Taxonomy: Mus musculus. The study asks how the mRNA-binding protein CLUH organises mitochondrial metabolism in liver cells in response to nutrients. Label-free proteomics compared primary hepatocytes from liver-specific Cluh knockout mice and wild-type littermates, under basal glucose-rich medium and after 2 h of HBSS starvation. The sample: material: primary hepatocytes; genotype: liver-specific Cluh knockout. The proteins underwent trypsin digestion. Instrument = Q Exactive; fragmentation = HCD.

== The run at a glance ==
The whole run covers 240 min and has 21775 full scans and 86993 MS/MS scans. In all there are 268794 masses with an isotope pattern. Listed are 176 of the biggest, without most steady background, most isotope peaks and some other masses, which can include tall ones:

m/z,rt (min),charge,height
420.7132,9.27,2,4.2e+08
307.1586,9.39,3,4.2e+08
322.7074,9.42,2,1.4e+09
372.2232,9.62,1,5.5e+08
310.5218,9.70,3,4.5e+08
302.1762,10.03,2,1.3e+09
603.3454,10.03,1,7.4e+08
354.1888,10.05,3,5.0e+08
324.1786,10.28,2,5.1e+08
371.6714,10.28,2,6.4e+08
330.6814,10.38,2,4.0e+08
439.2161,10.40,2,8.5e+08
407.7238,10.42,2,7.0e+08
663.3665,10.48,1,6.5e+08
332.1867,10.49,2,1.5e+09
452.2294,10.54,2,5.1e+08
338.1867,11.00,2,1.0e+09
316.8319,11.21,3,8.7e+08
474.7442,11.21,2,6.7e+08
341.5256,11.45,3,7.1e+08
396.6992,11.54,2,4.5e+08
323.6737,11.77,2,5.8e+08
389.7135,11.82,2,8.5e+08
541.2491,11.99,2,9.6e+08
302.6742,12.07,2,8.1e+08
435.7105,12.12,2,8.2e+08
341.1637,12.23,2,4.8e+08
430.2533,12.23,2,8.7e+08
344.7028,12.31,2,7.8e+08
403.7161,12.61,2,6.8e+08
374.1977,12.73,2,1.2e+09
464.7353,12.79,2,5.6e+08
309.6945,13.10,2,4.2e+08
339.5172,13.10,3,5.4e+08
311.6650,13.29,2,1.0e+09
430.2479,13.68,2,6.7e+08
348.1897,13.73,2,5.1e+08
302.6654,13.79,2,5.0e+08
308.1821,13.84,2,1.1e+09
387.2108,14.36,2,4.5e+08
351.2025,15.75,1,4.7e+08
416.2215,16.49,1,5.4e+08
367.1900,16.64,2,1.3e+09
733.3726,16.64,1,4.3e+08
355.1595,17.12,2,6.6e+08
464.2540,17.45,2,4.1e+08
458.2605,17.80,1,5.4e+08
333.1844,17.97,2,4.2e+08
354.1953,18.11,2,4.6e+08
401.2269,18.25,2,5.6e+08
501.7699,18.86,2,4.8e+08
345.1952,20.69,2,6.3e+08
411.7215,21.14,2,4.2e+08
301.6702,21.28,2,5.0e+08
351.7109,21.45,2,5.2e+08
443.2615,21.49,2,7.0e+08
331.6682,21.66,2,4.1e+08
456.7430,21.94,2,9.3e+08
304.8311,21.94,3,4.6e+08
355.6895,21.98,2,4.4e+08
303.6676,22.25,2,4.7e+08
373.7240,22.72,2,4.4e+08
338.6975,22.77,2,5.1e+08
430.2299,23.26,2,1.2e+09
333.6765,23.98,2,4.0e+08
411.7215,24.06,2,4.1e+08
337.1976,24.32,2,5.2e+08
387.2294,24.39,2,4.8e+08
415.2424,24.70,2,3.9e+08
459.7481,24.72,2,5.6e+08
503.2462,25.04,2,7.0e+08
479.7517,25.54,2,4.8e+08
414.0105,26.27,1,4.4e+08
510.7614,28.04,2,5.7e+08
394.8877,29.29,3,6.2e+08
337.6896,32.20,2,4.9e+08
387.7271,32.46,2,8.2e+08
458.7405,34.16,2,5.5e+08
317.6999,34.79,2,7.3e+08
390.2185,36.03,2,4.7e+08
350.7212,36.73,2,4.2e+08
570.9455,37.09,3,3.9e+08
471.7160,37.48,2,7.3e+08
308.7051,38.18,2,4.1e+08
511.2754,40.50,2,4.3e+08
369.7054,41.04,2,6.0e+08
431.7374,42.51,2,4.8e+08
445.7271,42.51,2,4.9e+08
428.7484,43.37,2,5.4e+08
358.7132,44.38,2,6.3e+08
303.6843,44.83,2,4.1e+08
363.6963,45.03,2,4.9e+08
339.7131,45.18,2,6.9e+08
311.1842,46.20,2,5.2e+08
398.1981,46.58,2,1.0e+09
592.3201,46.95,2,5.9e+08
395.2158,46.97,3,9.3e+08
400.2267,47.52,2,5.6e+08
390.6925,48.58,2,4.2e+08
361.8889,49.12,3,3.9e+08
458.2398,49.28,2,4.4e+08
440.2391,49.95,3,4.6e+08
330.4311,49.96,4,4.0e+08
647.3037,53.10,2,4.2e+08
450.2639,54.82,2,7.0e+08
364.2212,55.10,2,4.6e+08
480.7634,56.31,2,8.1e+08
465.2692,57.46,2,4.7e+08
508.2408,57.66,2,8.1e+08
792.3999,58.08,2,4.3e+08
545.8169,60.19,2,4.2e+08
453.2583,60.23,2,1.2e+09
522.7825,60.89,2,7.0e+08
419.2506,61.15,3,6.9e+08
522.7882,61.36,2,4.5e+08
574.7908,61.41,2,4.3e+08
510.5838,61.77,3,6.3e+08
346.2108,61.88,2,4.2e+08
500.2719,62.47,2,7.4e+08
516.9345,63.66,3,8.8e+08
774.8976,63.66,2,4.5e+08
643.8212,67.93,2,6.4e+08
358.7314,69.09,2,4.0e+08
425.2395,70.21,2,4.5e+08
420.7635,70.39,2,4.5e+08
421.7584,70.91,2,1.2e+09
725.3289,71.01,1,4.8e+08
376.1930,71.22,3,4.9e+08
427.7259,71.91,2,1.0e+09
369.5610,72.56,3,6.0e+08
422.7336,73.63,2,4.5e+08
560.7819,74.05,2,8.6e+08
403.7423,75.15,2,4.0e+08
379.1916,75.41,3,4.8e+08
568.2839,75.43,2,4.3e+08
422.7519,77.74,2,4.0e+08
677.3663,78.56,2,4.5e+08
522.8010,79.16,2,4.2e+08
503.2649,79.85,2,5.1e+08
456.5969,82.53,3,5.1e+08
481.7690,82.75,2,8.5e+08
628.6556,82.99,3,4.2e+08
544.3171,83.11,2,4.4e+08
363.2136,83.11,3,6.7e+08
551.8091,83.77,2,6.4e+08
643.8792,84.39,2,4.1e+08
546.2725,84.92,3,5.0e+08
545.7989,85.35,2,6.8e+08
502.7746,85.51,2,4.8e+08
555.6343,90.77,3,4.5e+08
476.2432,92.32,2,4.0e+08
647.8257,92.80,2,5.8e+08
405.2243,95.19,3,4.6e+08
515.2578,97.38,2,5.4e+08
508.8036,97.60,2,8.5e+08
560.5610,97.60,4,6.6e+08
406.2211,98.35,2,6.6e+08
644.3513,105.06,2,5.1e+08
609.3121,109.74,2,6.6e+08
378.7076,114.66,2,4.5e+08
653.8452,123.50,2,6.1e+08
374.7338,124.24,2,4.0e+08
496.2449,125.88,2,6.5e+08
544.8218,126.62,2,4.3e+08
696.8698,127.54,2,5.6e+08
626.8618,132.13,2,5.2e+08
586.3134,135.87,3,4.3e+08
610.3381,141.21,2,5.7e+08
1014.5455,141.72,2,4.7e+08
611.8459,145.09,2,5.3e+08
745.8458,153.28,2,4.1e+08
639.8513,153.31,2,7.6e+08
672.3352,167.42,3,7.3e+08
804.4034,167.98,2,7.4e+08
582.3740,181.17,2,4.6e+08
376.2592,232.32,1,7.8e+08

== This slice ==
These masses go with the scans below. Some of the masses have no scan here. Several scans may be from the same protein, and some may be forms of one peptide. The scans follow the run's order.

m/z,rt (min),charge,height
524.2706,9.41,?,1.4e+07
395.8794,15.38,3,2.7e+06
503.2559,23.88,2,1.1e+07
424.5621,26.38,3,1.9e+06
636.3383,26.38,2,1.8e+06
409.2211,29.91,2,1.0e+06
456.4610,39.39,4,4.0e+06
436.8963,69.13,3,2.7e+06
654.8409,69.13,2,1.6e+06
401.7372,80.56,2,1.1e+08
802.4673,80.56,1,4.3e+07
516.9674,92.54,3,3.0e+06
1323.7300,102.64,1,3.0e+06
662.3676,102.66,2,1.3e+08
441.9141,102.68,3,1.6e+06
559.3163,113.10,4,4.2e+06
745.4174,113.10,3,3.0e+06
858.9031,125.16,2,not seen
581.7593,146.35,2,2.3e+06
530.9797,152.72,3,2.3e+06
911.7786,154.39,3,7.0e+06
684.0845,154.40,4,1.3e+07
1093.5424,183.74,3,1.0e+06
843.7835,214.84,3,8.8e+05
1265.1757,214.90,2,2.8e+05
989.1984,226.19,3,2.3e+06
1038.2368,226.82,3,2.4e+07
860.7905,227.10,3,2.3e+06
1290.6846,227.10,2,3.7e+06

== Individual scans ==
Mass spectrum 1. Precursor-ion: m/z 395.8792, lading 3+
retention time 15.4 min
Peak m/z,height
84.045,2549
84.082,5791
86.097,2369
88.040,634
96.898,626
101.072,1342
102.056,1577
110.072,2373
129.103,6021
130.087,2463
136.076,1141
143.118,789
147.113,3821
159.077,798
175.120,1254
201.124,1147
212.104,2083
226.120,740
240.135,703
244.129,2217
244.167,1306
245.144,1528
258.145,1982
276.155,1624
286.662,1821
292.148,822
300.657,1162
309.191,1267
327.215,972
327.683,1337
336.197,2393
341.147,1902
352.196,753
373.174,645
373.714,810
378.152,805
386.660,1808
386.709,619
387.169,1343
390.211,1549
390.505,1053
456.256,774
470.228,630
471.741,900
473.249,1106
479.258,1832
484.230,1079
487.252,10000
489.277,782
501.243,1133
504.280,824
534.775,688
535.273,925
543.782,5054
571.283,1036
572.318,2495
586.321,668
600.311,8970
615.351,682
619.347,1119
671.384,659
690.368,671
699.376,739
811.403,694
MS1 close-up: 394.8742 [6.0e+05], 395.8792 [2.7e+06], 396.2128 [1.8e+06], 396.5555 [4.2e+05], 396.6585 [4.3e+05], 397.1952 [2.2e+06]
Possible sequences:
1. VERSQVPNEK - secure
Explained peaks: {"Imm-E-H2O": 84.045, "Imm-K-NH3": 84.082, "Imm-Q": 101.072, "Imm-E": 102.056, "y(1)-H2O": 129.103, "y(1)-NH3": 130.087, "y(1)": 147.113, "a(2)": 201.124, "internal PN": 212.104, "y(4)++": 244.129, "y(2)-H2O": 258.145, "y(2)": 276.155, "b(5)-NH3++": 292.148, "b(5)++": 300.657, "internal PNE": 341.147, "y(3)-NH3": 373.174, "y(4)-NH3": 470.228, "y(8)++": 479.258, "y(4)": 487.252, "internal ERSQ": 501.243, "y(9)-H2O++": 534.775, "y(9)-NH3++": 535.273, "y(9)++": 543.782, "a(5)": 572.318, "y(5)": 586.321, "b(5)": 600.311, "a(6)": 671.384, "b(6)": 699.376}

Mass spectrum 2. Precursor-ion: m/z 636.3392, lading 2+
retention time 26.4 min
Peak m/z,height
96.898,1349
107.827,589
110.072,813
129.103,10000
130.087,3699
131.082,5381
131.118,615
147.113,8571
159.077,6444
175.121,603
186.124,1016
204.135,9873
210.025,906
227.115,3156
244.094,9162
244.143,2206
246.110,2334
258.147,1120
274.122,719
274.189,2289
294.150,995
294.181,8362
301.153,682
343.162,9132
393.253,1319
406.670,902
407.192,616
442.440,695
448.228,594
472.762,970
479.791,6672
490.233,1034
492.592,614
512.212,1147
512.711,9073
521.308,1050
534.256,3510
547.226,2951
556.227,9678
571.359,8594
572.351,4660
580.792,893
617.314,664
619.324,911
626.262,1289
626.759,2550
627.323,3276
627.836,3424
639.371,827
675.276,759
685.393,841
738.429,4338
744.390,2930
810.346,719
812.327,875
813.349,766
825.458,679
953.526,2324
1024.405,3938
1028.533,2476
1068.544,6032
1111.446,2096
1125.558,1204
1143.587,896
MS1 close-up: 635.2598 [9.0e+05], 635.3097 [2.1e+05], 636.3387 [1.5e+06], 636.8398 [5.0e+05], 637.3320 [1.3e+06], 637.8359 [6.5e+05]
Possible sequences:
1. SRPLNAVSQDGK - secure
Explained peaks: {"y(1)-H2O": 129.103, "y(1)-NH3": 130.087, "y(1)": 147.113, "y(2)-H2O": 186.124, "y(2)": 204.135, "b(2)-NH3": 227.115, "b(2)": 244.143, "internal AVS": 258.147, "y(3)-H2O": 301.153, "y(5)": 534.256, "parent-H2O++": 627.323, "parent-NH3++": 627.836, "b(7)": 738.429, "b(8)": 825.458, "b(9)": 953.526, "y(10)": 1028.533, "b(10)": 1068.544, "b(11)": 1125.558}

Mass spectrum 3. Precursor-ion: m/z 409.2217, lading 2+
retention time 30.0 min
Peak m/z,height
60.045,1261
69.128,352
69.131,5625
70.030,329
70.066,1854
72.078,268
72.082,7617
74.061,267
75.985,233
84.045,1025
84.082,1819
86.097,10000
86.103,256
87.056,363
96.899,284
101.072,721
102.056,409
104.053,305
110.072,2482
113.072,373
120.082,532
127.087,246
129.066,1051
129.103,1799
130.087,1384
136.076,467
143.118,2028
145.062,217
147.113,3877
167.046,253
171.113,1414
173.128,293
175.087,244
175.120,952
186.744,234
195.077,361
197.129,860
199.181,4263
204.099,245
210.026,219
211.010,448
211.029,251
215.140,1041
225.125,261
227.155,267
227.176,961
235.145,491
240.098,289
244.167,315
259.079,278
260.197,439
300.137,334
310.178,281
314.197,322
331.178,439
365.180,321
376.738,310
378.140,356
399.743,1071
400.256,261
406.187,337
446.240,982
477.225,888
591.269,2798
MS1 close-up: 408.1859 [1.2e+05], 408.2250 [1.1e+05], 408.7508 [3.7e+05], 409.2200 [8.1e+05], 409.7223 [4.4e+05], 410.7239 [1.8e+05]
Possible sequences: none found

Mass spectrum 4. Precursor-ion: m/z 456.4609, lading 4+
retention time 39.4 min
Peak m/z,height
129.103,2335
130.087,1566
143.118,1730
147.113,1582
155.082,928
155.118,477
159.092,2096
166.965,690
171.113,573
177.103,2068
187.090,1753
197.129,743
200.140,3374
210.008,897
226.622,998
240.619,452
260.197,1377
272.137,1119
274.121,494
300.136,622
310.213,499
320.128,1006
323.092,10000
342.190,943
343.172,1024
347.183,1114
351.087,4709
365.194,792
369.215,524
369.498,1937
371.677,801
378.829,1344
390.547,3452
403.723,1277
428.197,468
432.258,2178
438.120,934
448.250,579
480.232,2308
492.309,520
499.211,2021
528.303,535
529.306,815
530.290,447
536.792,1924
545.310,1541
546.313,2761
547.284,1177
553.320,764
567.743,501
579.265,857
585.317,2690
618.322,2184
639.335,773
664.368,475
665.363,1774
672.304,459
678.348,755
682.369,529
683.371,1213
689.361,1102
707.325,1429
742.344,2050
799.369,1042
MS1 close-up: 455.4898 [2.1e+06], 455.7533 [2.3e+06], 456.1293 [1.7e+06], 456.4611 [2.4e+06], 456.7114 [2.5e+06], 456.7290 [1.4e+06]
Possible sequences:
1. RDAHWSEDHAADSRGL - secure
Explained peaks: {"Imm-W": 159.092, "y(2)-H2O": 171.113, "b(4)++": 240.619, "b(2)": 272.137, "b(3)": 343.172, "b(9)+++": 378.829, "y(4)": 432.258, "b(4)": 480.232, "b(8)++": 499.211, "y(5)": 547.284, "b(9)++": 567.743, "y(11)++": 579.265, "y(6)": 618.322, "y(12)++": 672.304, "y(7)": 689.361}

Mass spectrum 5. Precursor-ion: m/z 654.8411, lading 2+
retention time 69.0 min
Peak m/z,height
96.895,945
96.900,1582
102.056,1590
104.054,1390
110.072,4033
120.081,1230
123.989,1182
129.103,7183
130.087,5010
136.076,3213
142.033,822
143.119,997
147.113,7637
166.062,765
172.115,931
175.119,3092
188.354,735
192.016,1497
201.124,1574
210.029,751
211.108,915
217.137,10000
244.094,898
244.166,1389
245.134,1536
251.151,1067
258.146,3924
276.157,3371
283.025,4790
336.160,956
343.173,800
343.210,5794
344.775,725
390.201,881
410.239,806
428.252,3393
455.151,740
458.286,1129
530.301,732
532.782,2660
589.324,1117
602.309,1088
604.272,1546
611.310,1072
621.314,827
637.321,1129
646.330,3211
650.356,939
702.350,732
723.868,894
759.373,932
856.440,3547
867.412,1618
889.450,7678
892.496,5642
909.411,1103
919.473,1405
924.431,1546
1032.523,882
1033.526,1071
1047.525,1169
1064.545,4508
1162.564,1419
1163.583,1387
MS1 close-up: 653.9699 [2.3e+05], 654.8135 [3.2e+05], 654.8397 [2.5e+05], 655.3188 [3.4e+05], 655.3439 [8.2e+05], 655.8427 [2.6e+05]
Possible sequences:
1. MINSRFGLNEK - probable
Explained peaks: {"Imm-E": 102.056, "Imm-M": 104.054, "Imm-F": 120.081, "y(1)-H2O": 129.103, "y(1)-NH3": 130.087, "y(1)": 147.113, "a(2)": 217.137, "b(2)": 245.134, "y(2)-H2O": 258.146, "y(2)": 276.157, "y(3)": 390.201, "y(9)++": 532.782, "y(10)++": 589.324, "b(5)": 602.309, "parent-NH3++": 646.330, "b(8)": 919.473, "b(9)": 1033.526, "y(9)-NH3": 1047.525, "y(9)": 1064.545, "b(10)": 1162.564}

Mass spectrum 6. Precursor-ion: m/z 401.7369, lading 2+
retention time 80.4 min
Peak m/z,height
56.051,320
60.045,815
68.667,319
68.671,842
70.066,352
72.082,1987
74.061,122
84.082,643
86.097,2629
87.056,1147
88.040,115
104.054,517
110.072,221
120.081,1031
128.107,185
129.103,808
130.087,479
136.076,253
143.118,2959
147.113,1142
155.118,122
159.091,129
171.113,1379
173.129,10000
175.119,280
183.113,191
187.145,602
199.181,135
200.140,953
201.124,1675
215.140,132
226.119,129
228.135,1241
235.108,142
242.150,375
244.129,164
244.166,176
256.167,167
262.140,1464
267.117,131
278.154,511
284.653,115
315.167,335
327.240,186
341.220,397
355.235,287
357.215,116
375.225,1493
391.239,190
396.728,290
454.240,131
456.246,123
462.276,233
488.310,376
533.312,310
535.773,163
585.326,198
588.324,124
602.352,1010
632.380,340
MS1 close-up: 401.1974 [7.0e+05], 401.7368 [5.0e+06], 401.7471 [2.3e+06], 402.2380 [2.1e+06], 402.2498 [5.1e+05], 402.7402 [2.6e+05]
Possible sequences:
1. SLNILDK - probable
Explained peaks: {"a(1)": 60.045, "Imm-K-NH3": 84.082, "Imm-L/I": 86.097, "Imm-N": 87.056, "Imm-D": 88.040, "y(1)-H2O": 129.103, "y(1)-NH3": 130.087, "y(1)": 147.113, "a(2)": 173.129, "b(2)-H2O": 183.113, "internal LN-CO": 200.140, "b(2)": 201.124, "internal LN": 228.135, "y(2)-H2O": 244.129, "y(2)": 262.140, "b(3)": 315.167, "y(3)-H2O": 357.215, "y(3)": 375.225, "internal NILD": 456.246, "y(4)": 488.310, "y(5)-NH3": 585.326, "y(5)": 602.352}
Probably mixed in: AVVAALMK [z=2] - b(2) 171.113, y(2) 278.154, b(4) 341.220, y(3) 391.239, y(4) 462.276, y(5) 533.312, y(6) 632.380

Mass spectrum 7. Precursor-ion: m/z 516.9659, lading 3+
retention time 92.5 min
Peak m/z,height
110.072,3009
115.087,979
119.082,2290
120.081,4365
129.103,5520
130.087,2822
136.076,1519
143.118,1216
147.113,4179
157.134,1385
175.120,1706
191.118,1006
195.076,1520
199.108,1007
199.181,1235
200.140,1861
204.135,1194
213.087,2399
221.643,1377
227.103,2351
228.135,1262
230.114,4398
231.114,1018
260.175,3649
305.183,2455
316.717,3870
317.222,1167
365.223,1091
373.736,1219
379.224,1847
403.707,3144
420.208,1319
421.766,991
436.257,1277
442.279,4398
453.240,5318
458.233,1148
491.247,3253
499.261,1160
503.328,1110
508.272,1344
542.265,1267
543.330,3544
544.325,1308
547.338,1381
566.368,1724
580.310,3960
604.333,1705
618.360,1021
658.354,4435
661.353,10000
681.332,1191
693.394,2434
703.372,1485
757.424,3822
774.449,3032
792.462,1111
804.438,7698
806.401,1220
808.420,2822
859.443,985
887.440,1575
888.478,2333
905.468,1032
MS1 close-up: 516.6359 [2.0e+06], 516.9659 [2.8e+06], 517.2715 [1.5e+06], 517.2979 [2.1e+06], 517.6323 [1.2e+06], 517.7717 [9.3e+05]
Possible sequences:
1. PKVIQPEVDTPLGR - probable
Explained peaks: {"y(1)": 175.120, "y(4)++": 221.643, "y(4)": 442.279, "y(5)": 543.330, "b(5)": 566.368, "y(6)": 658.354, "y(7)": 757.424, "b(7)-H2O": 774.449, "b(7)": 792.462}

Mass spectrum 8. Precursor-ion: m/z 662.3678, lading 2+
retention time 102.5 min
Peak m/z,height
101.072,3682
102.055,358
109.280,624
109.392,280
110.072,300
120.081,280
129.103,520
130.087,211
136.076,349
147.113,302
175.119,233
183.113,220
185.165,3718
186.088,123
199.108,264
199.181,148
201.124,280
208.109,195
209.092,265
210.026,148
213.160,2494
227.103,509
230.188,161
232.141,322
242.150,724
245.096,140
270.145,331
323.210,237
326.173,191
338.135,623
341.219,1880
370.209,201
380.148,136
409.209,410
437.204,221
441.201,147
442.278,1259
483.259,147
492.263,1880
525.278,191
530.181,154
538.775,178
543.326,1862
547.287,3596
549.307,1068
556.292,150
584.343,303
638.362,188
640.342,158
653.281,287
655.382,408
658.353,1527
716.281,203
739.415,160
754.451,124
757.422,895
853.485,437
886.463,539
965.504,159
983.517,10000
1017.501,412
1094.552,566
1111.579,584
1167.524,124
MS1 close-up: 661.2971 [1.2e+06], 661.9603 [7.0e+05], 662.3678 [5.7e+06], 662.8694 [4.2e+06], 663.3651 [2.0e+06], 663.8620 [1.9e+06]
Against scan 7, the neutral mass is about 225.15 Da lighter. Shared peaks include that scan's y(1), y(4), y(5), y(6) and y(7). Moved by the same mass: that scan's b(5) to 341.219 (b(3) here).
Possible sequences:
1. VIQPEVDTPLGR - secure
Explained peaks: {"Imm-Q": 101.072, "Imm-E": 102.055, "y(1)": 175.119, "a(2)": 185.165, "internal TP": 199.108, "internal PE-H2O": 209.092, "b(2)": 213.160, "internal PE": 227.103, "y(2)": 232.141, "internal IQ": 242.150, "b(3)-H2O": 323.210, "internal PEV": 326.173, "b(3)": 341.219, "y(7)-H2O++": 370.209, "internal PEVD": 441.201, "y(4)": 442.278, "y(9)-H2O++": 483.259, "y(9)++": 492.263, "y(5)": 543.326, "y(10)-H2O++": 547.287, "b(5)-H2O": 549.307, "y(10)++": 556.292, "y(6)-H2O": 640.342, "y(6)": 658.353, "y(7)-H2O": 739.415, "y(7)": 757.422, "y(8)": 886.463, "y(9)-H2O": 965.504, "y(9)": 983.517, "y(10)-NH3": 1094.552, "y(10)": 1111.579}

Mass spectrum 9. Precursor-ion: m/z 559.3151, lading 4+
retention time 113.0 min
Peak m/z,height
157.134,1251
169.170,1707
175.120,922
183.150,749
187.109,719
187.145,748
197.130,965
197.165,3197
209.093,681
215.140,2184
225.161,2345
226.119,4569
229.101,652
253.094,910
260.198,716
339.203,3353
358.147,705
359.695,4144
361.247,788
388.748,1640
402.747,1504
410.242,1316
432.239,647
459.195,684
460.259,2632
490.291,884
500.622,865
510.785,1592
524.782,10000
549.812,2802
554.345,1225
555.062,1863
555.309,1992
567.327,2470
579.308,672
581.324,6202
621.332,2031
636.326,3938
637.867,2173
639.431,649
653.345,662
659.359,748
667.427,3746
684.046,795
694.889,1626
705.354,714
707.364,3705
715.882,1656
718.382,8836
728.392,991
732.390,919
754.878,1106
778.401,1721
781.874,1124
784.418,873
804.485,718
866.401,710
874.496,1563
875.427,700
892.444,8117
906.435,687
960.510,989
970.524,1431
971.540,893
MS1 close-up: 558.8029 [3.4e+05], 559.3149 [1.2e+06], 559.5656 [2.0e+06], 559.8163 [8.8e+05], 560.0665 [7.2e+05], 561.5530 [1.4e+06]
Possible sequences:
1. ALNRVLHDEILNKPMETLK - secure
Explained peaks: {"a(2)": 157.134, "internal TL-CO": 187.145, "internal TL-H2O": 197.130, "internal TL": 215.140, "internal PM": 229.101, "internal HD": 253.094, "y(2)": 260.198, "internal PME": 358.147, "y(6)++": 359.695, "y(3)": 361.247, "b(7)++": 402.747, "internal PMET": 459.195, "b(8)++": 460.259, "y(4)": 490.291, "b(9)++": 524.782, "b(5)": 554.345, "parent-NH3++++": 555.062, "parent-NH3++++ M+1": 555.309, "b(10)++": 581.324, "y(5)": 621.332, "b(11)++": 637.867, "a(6)": 639.431, "b(6)": 667.427, "y(17)+++": 684.046, "b(12)++": 694.889, "y(12)-NH3++": 707.364, "y(12)++": 715.882, "y(6)": 718.382, "y(13)++": 784.418, "b(7)": 804.485, "y(8)": 960.510}

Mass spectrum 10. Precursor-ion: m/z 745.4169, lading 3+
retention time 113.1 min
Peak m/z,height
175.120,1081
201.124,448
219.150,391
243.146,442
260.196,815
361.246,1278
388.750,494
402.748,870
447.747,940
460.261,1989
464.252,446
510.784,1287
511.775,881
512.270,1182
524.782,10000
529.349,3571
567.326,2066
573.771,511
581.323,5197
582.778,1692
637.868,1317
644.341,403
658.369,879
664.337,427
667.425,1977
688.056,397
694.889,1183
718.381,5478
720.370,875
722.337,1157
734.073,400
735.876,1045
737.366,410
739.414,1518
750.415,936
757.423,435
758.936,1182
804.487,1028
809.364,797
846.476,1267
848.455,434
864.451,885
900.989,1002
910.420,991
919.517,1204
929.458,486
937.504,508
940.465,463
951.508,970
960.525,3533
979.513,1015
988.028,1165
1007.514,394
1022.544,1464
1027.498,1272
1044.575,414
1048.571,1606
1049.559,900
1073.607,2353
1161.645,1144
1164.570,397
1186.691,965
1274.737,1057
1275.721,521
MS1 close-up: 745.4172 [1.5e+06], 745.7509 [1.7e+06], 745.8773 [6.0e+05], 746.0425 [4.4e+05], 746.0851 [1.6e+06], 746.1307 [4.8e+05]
Same neutral mass as scan 9, at another charge and at about the same time. Shared peaks include that scan's b(9)++, b(10)++, b(11)++, b(12)++, y(2), y(3), y(6) and y(8).
Possible sequences:
1. ALNRVLHDEILNKPMETLK - secure
Explained peaks: {"internal NK": 243.146, "y(2)": 260.196, "y(3)": 361.246, "b(7)++": 402.748, "b(8)++": 460.261, "b(9)++": 524.782, "b(10)++": 581.323, "b(11)++": 637.868, "y(11)++": 658.369, "b(6)": 667.425, "b(12)++": 694.889, "y(6)": 718.381, "parent-H2O+++": 739.414, "b(13)-NH3++": 750.415, "b(13)++": 758.936, "b(7)": 804.487, "y(7)": 846.476, "b(8)": 919.517, "b(16)++": 937.504, "y(8)": 960.525, "b(17)-NH3++": 979.513, "b(17)++": 988.028, "b(18)++": 1044.575, "b(9)": 1048.571, "y(9)": 1073.607, "b(10)": 1161.645, "y(10)": 1186.691, "b(11)": 1274.737}

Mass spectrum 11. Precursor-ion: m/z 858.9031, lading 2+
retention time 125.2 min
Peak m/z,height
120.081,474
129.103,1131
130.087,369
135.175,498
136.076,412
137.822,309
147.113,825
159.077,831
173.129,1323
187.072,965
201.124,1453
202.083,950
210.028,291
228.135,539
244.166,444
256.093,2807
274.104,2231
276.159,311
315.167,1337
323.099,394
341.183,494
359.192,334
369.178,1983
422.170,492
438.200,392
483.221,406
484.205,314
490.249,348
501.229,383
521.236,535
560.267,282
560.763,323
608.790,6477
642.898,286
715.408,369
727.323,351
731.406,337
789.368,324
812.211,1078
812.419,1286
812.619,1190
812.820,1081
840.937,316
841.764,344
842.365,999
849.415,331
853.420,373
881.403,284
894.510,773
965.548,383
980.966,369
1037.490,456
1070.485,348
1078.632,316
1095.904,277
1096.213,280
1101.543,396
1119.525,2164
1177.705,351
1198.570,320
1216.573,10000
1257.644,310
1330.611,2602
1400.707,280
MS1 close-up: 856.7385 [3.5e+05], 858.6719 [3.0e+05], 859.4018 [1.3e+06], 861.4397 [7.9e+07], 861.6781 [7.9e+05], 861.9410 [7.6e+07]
Possible sequences:
1. DASINPPMC[Carbamidomethyl]LQDVEK - secure
Explained peaks: {"y(1)-H2O": 129.103, "y(1)-NH3": 130.087, "y(1)": 147.113, "a(2)": 159.077, "internal SI-CO": 173.129, "b(2)": 187.072, "internal SI": 201.124, "internal IN": 228.135, "b(3)-H2O": 256.093, "b(3)": 274.104, "y(2)": 276.159, "internal SIN": 315.167, "b(4)-H2O": 369.178, "b(5)-H2O": 483.221, "b(5)-NH3": 484.205, "y(4)": 490.249, "b(5)": 501.229, "y(9)++": 560.267, "y(10)++": 608.790, "internal PPMC[Carbamidomethyl]LQ": 727.323, "y(6)": 731.406, "y(9)": 1119.525, "y(10)-H2O": 1198.570, "y(10)": 1216.573, "y(11)": 1330.611}

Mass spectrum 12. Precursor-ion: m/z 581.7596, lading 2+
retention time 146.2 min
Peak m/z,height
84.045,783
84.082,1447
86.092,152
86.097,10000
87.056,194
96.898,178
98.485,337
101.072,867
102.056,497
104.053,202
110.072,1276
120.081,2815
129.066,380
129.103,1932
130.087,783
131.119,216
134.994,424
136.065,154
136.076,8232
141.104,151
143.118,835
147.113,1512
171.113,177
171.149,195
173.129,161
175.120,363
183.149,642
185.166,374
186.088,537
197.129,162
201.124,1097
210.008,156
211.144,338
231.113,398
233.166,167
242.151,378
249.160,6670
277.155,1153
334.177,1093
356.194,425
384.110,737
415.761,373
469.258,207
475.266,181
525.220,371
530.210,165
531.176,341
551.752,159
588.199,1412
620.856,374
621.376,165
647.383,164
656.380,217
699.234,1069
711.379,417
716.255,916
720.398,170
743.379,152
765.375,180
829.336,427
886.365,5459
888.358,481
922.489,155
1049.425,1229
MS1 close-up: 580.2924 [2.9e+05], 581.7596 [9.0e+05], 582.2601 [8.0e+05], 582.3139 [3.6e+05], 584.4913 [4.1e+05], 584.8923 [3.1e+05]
Possible sequences: no reliable match

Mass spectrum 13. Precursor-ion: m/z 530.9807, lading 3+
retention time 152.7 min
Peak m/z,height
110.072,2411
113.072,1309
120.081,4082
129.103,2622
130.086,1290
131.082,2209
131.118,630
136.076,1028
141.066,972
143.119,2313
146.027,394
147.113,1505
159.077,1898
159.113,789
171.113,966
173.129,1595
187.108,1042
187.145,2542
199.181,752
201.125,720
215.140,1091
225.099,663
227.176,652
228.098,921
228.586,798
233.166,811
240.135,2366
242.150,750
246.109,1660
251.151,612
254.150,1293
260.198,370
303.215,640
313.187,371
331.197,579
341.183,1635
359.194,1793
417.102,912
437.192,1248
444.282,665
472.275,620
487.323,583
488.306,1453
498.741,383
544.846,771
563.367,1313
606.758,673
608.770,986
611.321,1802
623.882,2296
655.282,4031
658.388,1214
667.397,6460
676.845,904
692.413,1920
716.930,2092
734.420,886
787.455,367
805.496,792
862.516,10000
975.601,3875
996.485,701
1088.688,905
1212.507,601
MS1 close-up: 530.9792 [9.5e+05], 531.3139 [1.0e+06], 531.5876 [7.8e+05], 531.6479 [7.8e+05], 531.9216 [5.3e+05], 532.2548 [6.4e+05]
Possible sequences:
1. GTVSGTLIGLEFIRK - secure
Explained peaks: {"Imm-F": 120.081, "y(1)-H2O": 129.103, "y(1)-NH3": 130.086, "a(2)": 131.082, "b(2)-H2O": 141.066, "internal IG-CO": 143.119, "y(1)": 147.113, "b(2)": 159.077, "internal VS-CO": 159.113, "internal IG": 171.113, "internal TV-CO": 173.129, "internal VS": 187.108, "internal TL-CO": 187.145, "internal LI-CO": 199.181, "internal TV": 201.125, "internal TL": 215.140, "internal LI": 227.176, "internal SGT-H2O": 228.098, "b(3)-H2O": 240.135, "internal SGT": 246.109, "y(2)": 303.215, "internal SGTL": 359.194, "y(8)++": 488.306, "y(9)++": 544.846, "y(4)": 563.367, "y(11)++": 623.882, "y(12)-H2O++": 658.388, "y(12)++": 667.397, "y(5)": 692.413, "y(13)++": 716.930, "y(6)": 805.496, "y(7)": 862.516, "y(8)": 975.601, "y(9)": 1088.688}

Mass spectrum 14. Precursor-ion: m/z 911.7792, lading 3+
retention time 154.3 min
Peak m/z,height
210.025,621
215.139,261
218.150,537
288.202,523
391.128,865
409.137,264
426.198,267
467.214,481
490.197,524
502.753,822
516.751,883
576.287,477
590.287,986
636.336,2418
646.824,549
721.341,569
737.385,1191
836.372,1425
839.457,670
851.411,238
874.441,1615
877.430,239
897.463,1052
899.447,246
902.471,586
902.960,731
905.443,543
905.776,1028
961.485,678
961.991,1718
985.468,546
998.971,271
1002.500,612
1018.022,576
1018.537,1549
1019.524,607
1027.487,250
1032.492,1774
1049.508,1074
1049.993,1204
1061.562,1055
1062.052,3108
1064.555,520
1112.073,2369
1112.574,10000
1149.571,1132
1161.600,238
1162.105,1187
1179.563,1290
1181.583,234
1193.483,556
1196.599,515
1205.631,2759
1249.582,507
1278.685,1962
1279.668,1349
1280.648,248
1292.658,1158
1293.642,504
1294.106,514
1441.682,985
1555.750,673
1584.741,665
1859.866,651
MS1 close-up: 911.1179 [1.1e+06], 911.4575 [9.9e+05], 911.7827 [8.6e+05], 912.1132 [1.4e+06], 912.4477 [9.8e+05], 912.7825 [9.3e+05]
Possible sequences:
1. YLRDAGC[Carbamidomethyl]PVFLYEFQHTPSSFAK - secure
Explained peaks: {"y(2)": 218.150, "b(8)++": 467.214, "b(9)++": 516.751, "b(10)++": 590.287, "y(6)": 636.336, "b(11)++": 646.824, "y(12)++": 721.341, "y(7)": 737.385, "b(7)": 836.372, "y(14)++": 851.411, "y(8)": 874.441, "parent-H2O+++": 905.776, "y(9)-NH3": 985.468, "b(16)++": 998.971, "y(9)": 1002.500, "b(9)": 1032.492, "b(17)++": 1049.508, "y(10)": 1149.571, "b(10)": 1179.563, "b(21)-H2O++": 1249.582, "b(11)": 1292.658, "b(22)++": 1294.106, "y(12)": 1441.682, "b(13)": 1584.741, "b(15)": 1859.866}

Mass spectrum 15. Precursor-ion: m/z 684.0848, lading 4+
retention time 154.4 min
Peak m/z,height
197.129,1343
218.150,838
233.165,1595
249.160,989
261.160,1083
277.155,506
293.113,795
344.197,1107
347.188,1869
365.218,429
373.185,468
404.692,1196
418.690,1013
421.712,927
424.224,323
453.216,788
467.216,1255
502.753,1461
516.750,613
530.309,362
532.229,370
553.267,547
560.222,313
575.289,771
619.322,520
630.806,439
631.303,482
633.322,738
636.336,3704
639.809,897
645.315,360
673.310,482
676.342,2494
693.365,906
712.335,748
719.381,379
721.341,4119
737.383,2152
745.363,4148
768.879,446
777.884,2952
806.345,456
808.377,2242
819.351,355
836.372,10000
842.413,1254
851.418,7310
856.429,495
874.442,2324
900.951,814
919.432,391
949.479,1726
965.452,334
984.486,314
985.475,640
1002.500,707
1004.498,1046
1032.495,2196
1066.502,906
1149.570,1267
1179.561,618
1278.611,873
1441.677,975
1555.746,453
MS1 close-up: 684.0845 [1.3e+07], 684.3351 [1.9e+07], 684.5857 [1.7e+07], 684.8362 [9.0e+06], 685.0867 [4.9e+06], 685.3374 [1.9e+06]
Same neutral mass as scan 14, in a different charge state and at about the same time. Shared peaks include that scan's y(6), y(7), y(8), y(9), y(10), y(12), y(12)++ and y(14)++.
Possible sequences:
1. YLRDAGC[Carbamidomethyl]PVFLYEFQHTPSSFAK - secure
Explained peaks: {"internal PV": 197.129, "y(2)": 218.150, "internal FL-CO": 233.165, "a(2)": 249.160, "internal FL": 261.160, "b(2)": 277.155, "internal YE": 293.113, "internal PVF": 344.197, "y(3)": 365.218, "b(7)++": 418.690, "internal FLY": 424.224, "b(8)++": 467.216, "b(9)++": 516.750, "internal FLYE": 553.267, "y(10)++": 575.289, "b(5)": 619.322, "y(11)-H2O++": 630.806, "y(11)-H2O++ M+1": 631.303, "y(16)+++": 633.322, "y(6)": 636.336, "y(11)++": 639.809, "b(6)": 676.342, "y(12)-H2O++": 712.335, "y(12)++": 721.341, "y(7)": 737.383, "y(13)-H2O++": 768.879, "y(13)++": 777.884, "a(7)": 808.377, "b(7)-NH3": 819.351, "b(7)": 836.372, "y(14)-H2O++": 842.413, "y(14)++": 851.418, "y(8)-H2O": 856.429, "y(8)": 874.442, "y(15)++": 900.951, "y(16)++": 949.479, "y(9)-H2O": 984.486, "y(9)-NH3": 985.475, "y(9)": 1002.500, "a(9)": 1004.498, "b(9)": 1032.495, "y(10)": 1149.570, "b(10)": 1179.561, "y(11)": 1278.611, "y(12)": 1441.677}

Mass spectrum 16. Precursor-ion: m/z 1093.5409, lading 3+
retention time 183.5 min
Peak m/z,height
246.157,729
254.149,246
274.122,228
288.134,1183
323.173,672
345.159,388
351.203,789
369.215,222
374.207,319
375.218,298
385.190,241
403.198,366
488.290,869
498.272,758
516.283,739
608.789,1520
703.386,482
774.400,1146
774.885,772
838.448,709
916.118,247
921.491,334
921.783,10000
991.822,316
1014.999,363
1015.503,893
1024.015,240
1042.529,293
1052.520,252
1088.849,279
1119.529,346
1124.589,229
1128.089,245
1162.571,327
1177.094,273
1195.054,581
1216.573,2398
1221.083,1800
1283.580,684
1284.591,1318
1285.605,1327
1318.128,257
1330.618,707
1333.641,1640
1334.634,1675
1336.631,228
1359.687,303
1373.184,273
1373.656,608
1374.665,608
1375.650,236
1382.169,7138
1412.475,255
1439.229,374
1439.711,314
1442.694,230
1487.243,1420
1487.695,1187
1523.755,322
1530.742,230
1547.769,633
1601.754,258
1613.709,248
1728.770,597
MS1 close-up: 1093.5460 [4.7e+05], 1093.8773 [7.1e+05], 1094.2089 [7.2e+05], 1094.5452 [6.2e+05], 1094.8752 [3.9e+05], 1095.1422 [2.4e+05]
Against scan 11, the neutral mass is about 1561.81 Da heavier. Shared peaks include scan 11's y(9), y(10), y(10)++ and y(11).
Possible sequences:
1. FSAPLPPQPWEGVRDASINPPMC[Carbamidomethyl]LQDVEK - probable
Explained peaks: {"internal C[Carbamidomethyl]L": 274.122, "b(3)-H2O": 288.134, "internal PPQ": 323.173, "internal SAPL": 369.215, "b(4)-H2O": 385.190, "b(4)": 403.198, "a(5)": 488.290, "b(5)-H2O": 498.272, "b(5)": 516.283, "y(10)++": 608.789, "b(8)": 838.448, "y(26)+++": 991.822, "y(18)++": 1014.999, "y(27)+++": 1015.503, "y(9)": 1119.529, "y(10)": 1216.573, "y(21)++": 1221.083, "y(11)": 1330.618, "y(23)++": 1333.641, "y(24)-NH3++": 1373.656, "y(24)++": 1382.169, "y(26)++": 1487.243, "y(13)": 1530.742}

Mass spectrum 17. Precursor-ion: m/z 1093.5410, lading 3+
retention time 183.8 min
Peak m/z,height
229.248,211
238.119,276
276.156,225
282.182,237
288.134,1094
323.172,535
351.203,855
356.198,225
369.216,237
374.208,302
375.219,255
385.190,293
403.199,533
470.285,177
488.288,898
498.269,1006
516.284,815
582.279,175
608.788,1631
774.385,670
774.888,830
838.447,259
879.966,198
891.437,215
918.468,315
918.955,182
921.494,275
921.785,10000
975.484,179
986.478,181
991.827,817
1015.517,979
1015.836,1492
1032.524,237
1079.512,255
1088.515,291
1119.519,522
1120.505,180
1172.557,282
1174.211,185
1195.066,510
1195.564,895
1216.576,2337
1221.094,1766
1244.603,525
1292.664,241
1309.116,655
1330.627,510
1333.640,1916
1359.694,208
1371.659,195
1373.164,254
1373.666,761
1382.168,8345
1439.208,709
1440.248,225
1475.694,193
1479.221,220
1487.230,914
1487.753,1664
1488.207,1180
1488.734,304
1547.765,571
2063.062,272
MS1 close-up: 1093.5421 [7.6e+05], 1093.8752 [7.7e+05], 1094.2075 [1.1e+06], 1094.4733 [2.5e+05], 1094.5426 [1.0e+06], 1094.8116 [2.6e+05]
The same precursor as scan 16 and at about the same time. Shared peaks include scan 16's y(10), y(10)++, y(11), y(21)++, y(23)++, y(24)++, y(26)++ and y(26)+++.
Possible sequences:
1. FSAPLPPQPWEGVRDASINPPMC[Carbamidomethyl]LQDVEK - secure
Explained peaks: {"y(2)": 276.156, "internal APL": 282.182, "b(3)-H2O": 288.134, "internal PPQ": 323.172, "internal SAPL": 369.216, "y(3)": 375.219, "b(4)-H2O": 385.190, "b(4)": 403.199, "a(5)": 488.288, "b(5)-H2O": 498.269, "b(5)": 516.284, "y(10)++": 608.788, "b(8)": 838.447, "y(7)": 891.437, "b(17)++": 918.468, "y(17)++": 986.478, "y(26)+++": 991.827, "y(19)++": 1079.512, "y(9)": 1119.519, "y(20)++": 1172.557, "y(10)": 1216.576, "y(21)++": 1221.094, "y(11)": 1330.627, "y(23)++": 1333.640, "y(24)-H2O++": 1373.164, "y(24)-NH3++": 1373.666, "y(24)++": 1382.168, "y(26)++": 1487.230, "b(19)": 2063.062}

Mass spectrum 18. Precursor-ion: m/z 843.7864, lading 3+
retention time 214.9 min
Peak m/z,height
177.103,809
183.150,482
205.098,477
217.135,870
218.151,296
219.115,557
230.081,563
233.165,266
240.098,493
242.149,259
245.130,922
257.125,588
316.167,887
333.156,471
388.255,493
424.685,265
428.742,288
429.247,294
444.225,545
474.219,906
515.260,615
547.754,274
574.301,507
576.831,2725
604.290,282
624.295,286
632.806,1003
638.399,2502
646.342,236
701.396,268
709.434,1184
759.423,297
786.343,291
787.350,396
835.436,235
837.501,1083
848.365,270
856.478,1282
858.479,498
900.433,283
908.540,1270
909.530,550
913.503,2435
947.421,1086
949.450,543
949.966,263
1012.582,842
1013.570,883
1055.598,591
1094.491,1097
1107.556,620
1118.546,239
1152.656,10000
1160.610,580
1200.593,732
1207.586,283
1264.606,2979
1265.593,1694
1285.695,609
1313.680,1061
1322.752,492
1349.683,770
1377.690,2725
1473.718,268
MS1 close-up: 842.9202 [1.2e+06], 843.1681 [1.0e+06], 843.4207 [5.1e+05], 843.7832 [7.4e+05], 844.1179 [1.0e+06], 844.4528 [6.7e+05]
Possible sequences:
1. DTDRM[Oxidation]VNVFLGIPFAQAPVGPLR - probable
Explained peaks: {"internal PF-CO": 217.135, "internal FA": 219.115, "internal PF": 245.130, "internal PFA": 316.167, "b(7)++": 424.685, "internal PFAQ": 444.225, "b(8)++": 474.219, "internal PFAQA": 515.260, "b(9)++": 547.754, "y(11)++": 576.831, "b(10)++": 604.290, "b(11)-NH3++": 624.295, "b(11)++": 632.806, "y(6)": 638.399, "y(7)": 709.434, "y(8)": 837.501, "b(7)": 848.365, "y(9)": 908.540, "b(8)": 947.421, "y(10)": 1055.598, "b(9)": 1094.491, "y(11)": 1152.656, "b(10)": 1207.586, "b(11)": 1264.606, "y(13)": 1322.752, "b(12)": 1377.690}

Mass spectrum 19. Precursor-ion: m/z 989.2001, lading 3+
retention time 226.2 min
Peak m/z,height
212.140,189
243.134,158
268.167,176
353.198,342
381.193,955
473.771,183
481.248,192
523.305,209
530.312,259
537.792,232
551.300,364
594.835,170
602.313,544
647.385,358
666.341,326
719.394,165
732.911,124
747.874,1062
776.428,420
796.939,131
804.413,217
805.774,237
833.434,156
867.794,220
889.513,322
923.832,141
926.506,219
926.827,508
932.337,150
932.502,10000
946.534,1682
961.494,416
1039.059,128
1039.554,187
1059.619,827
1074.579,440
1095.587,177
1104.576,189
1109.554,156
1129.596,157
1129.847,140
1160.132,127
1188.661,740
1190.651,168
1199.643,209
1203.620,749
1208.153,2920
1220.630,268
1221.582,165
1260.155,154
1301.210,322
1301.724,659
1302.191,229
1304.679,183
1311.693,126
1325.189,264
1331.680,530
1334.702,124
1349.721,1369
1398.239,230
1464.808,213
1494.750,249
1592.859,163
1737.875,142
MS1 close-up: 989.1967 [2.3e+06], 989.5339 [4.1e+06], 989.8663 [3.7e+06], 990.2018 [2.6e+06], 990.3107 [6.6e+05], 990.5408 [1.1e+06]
Possible sequences:
1. GLPPWPQLNQLEQYLEIGLESRTGVK - secure
Explained peaks: {"b(3)": 268.167, "internal PPW": 381.193, "y(9)++": 473.771, "a(5)": 523.305, "y(10)++": 530.312, "b(5)": 551.300, "y(11)++": 594.835, "y(6)": 647.385, "internal PPWPQL": 719.394, "y(13)++": 732.911, "y(7)": 776.428, "y(14)++": 796.939, "y(8)": 889.513, "y(24)+++": 932.502, "y(9)": 946.534, "y(18)++": 1039.059, "y(18)++ M+1": 1039.554, "y(10)": 1059.619, "y(19)++": 1095.587, "y(11)": 1188.661, "y(21)-NH3++": 1199.643, "y(21)++": 1208.153, "y(23)++": 1349.721, "y(24)++": 1398.239, "y(13)": 1464.808, "y(14)": 1592.859}

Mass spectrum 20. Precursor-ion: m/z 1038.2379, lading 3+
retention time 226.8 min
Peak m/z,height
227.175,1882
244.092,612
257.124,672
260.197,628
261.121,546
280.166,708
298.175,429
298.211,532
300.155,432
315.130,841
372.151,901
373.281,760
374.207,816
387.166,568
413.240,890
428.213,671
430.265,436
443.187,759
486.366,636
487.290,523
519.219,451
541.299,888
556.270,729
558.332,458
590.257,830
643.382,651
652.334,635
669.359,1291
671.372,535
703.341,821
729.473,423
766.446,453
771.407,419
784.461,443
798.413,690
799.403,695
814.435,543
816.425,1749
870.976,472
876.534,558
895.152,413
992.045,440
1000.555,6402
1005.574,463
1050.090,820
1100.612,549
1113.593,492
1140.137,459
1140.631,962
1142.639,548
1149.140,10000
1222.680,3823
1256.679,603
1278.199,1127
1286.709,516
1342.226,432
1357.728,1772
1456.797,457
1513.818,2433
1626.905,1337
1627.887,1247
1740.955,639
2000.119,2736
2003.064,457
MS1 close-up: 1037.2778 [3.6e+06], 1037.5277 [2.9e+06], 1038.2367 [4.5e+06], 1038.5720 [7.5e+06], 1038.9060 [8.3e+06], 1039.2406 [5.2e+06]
Possible sequences:
1. LLADQQFPTVPYLLGVTNHEFGWLLLK - secure
Explained peaks: {"b(2)": 227.175, "internal DQ": 244.092, "internal QQ": 257.124, "y(2)": 260.197, "internal PY": 261.121, "internal PTV-H2O": 280.166, "internal PTV": 298.175, "b(3)": 298.211, "internal LAD": 300.155, "internal ADQ": 315.130, "internal DQQ": 372.151, "y(3)": 373.281, "internal PYL": 374.207, "b(4)": 413.240, "internal LADQ": 428.213, "internal ADQQ": 443.187, "y(4)": 486.366, "internal PYLL": 487.290, "internal DQQF": 519.219, "b(5)": 541.299, "internal PYLLGV": 643.382, "b(6)-NH3": 652.334, "b(6)": 669.359, "internal PTVPYL": 671.372, "y(6)": 729.473, "b(7)-H2O": 798.413, "b(7)-NH3": 799.403, "b(7)": 816.425, "y(7)": 876.534, "y(17)-NH3++": 992.045, "y(17)++": 1000.555, "y(8)": 1005.574, "y(18)++": 1050.090, "y(19)++": 1100.612, "b(10)": 1113.593, "y(20)-H2O++": 1140.137, "y(20)-NH3++": 1140.631, "y(9)": 1142.639, "y(20)++": 1149.140, "y(21)++": 1222.680, "y(10)": 1256.679, "y(22)-NH3++": 1278.199, "y(22)++": 1286.709, "y(23)-NH3++": 1342.226, "y(11)": 1357.728, "y(12)": 1456.797, "y(13)": 1513.818, "y(14)": 1626.905, "y(17)": 2000.119}

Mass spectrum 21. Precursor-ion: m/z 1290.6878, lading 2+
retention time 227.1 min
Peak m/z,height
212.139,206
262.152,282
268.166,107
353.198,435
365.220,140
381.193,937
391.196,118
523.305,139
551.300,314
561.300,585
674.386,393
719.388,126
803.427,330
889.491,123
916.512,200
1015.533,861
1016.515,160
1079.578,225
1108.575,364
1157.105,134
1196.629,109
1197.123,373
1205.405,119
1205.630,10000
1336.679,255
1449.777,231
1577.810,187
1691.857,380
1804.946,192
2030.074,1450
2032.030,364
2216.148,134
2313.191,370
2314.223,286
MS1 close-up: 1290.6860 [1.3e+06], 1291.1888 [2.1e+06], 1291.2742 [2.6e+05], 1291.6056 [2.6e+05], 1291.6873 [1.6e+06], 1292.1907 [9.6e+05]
Against scan 19, this peptide measures about 385.22 Da lighter. Shared peaks include that scan's b(3) and b(5). Moved by the same mass, divided by the ion's charge: that scan's y(10) to 674.386 (y(6) here), y(11) to 803.427 (y(7) here), y(13) to 1079.578 (y(9) here), y(21)++ to 1015.533 (y(17)++ here), y(23)++ to 1157.105 (y(19)++ here).
Possible sequences:
1. GLPPWPQLNQLEQYLEIGLESR - probable
Explained peaks: {"y(2)": 262.152, "b(3)": 268.166, "b(4)": 365.220, "internal PPW": 381.193, "y(3)": 391.196, "a(5)": 523.305, "b(5)": 551.300, "y(5)": 561.300, "y(6)": 674.386, "internal PPWPQL": 719.388, "y(7)": 803.427, "b(8)": 889.491, "y(8)": 916.512, "y(17)++": 1015.533, "y(9)": 1079.578, "y(18)++": 1108.575, "y(19)++": 1157.105, "y(20)-H2O++": 1196.629, "y(20)-NH3++": 1197.123, "y(20)++": 1205.630, "y(11)": 1336.679, "y(12)": 1449.777, "y(13)": 1577.810, "y(14)": 1691.857, "y(15)": 1804.946, "y(17)": 2030.074, "y(18)": 2216.148, "y(19)": 2313.191}

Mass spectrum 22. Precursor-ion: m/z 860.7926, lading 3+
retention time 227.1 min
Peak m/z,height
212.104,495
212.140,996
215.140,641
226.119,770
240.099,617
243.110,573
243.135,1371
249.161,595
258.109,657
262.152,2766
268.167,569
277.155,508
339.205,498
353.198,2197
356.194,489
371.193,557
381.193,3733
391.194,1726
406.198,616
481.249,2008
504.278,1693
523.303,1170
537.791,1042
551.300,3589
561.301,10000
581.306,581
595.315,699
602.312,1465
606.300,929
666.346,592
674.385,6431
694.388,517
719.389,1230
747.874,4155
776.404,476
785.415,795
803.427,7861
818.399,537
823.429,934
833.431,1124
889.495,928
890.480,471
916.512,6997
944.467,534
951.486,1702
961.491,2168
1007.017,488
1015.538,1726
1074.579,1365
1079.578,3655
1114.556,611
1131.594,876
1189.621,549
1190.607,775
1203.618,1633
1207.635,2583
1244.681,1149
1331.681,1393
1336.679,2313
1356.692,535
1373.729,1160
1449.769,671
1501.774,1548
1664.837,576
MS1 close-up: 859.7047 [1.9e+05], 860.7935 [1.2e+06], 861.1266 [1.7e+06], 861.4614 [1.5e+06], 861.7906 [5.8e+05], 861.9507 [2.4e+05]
Same neutral mass as scan 21, in a different charge state and at about the same time. Shared peaks include scan 21's y(5), y(6), y(7), y(8), y(9), y(11), y(12) and y(17)++.
Possible sequences:
1. GLPPWPQLNQLEQYLEIGLESR - probable
Explained peaks: {"internal LE-CO": 215.140, "internal PQ": 226.119, "internal EQ-H2O": 240.099, "internal NQ": 243.110, "internal LE": 243.135, "internal YL-CO": 249.161, "internal EQ": 258.109, "y(2)": 262.152, "b(3)": 268.167, "internal YL": 277.155, "internal PQL": 339.205, "internal QLN": 356.194, "internal QLE": 371.193, "internal PPW": 381.193, "y(3)": 391.194, "internal YLE": 406.198, "y(4)": 504.278, "a(5)": 523.303, "b(5)": 551.300, "y(5)": 561.301, "internal PQLNQ": 581.306, "y(10)-H2O++": 595.315, "y(6)": 674.385, "internal PQLNQL": 694.388, "internal PPWPQL": 719.389, "b(7)": 776.404, "y(7)-H2O": 785.415, "y(7)": 803.427, "b(8)": 889.495, "y(8)": 916.512, "y(17)-NH3++": 1007.017, "y(17)++": 1015.538, "y(9)": 1079.578, "b(10)": 1131.594, "y(10)-H2O": 1189.621, "y(10)-NH3": 1190.607, "y(10)": 1207.635, "b(11)": 1244.681, "y(11)": 1336.679, "b(12)-NH3": 1356.692, "b(12)": 1373.729, "y(12)": 1449.769, "b(13)": 1501.774, "b(14)": 1664.837}

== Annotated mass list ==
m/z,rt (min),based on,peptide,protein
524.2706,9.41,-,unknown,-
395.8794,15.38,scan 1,VERSQVPNEK,Nudt9
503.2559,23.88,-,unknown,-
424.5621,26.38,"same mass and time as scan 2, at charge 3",SRPLNAVSQDGK,Ybx3
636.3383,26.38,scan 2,SRPLNAVSQDGK,Ybx3
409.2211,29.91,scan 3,unknown,-
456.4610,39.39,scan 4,RDAHWSEDHAADSRGL,Nudt9
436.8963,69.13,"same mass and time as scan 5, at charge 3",MINSRFGLNEK,Ces3b
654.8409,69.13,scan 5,MINSRFGLNEK,Ces3b
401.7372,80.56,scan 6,SLNILDK,Ces3b (or a close relative)
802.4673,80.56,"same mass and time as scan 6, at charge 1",SLNILDK,Ces3b (or a close relative)
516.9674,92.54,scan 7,PKVIQPEVDTPLGR,Ces3b
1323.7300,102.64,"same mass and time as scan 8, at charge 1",VIQPEVDTPLGR,Ces3b
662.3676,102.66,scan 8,VIQPEVDTPLGR,Ces3b
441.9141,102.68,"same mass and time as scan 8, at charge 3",VIQPEVDTPLGR,Ces3b
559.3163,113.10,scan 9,ALNRVLHDEILNKPMETLK,Slc35a3
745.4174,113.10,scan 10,ALNRVLHDEILNKPMETLK,Slc35a3
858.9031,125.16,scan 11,DASINPPMC[Carbamidomethyl]LQDVEK,Ces3b
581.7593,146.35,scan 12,unknown,-
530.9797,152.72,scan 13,GTVSGTLIGLEFIRK,Pcsk9
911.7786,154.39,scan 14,YLRDAGC[Carbamidomethyl]PVFLYEFQHTPSSFAK,Ces3b
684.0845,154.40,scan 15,YLRDAGC[Carbamidomethyl]PVFLYEFQHTPSSFAK,Ces3b
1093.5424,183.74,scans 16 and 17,FSAPLPPQPWEGVRDASINPPMC[Carbamidomethyl]LQDVEK,Ces3b
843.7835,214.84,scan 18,DTDRM[Oxidation]VNVFLGIPFAQAPVGPLR,Ces3b
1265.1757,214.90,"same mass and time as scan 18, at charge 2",DTDRM[Oxidation]VNVFLGIPFAQAPVGPLR,Ces3b
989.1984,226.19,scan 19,GLPPWPQLNQLEQYLEIGLESRTGVK,Ces3b
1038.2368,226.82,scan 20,LLADQQFPTVPYLLGVTNHEFGWLLLK,Ces3b
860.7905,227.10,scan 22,GLPPWPQLNQLEQYLEIGLESR,Ces3b
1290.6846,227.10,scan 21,GLPPWPQLNQLEQYLEIGLESR,Ces3b

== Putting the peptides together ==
- Scans 1 and 4: 2 peptides of ADP-ribose pyrophosphatase, mitochondrial (Nudt9, Q8BVU5). These scans cover residues 75-84 and 335-350 of its 350 residues.
- Scans 5, 6, 7, 8, 11, 14, 15, 16, 17, 18, 19, 20, 21 and 22: 11 peptides of Carboxylesterase 3B (Ces3b, Q8VCU1). These scans cover residues 32-45, 55-117, 328-361, 428-450 and 513-538 of its 571 residues. 1 of the peptides could also come from a close relative.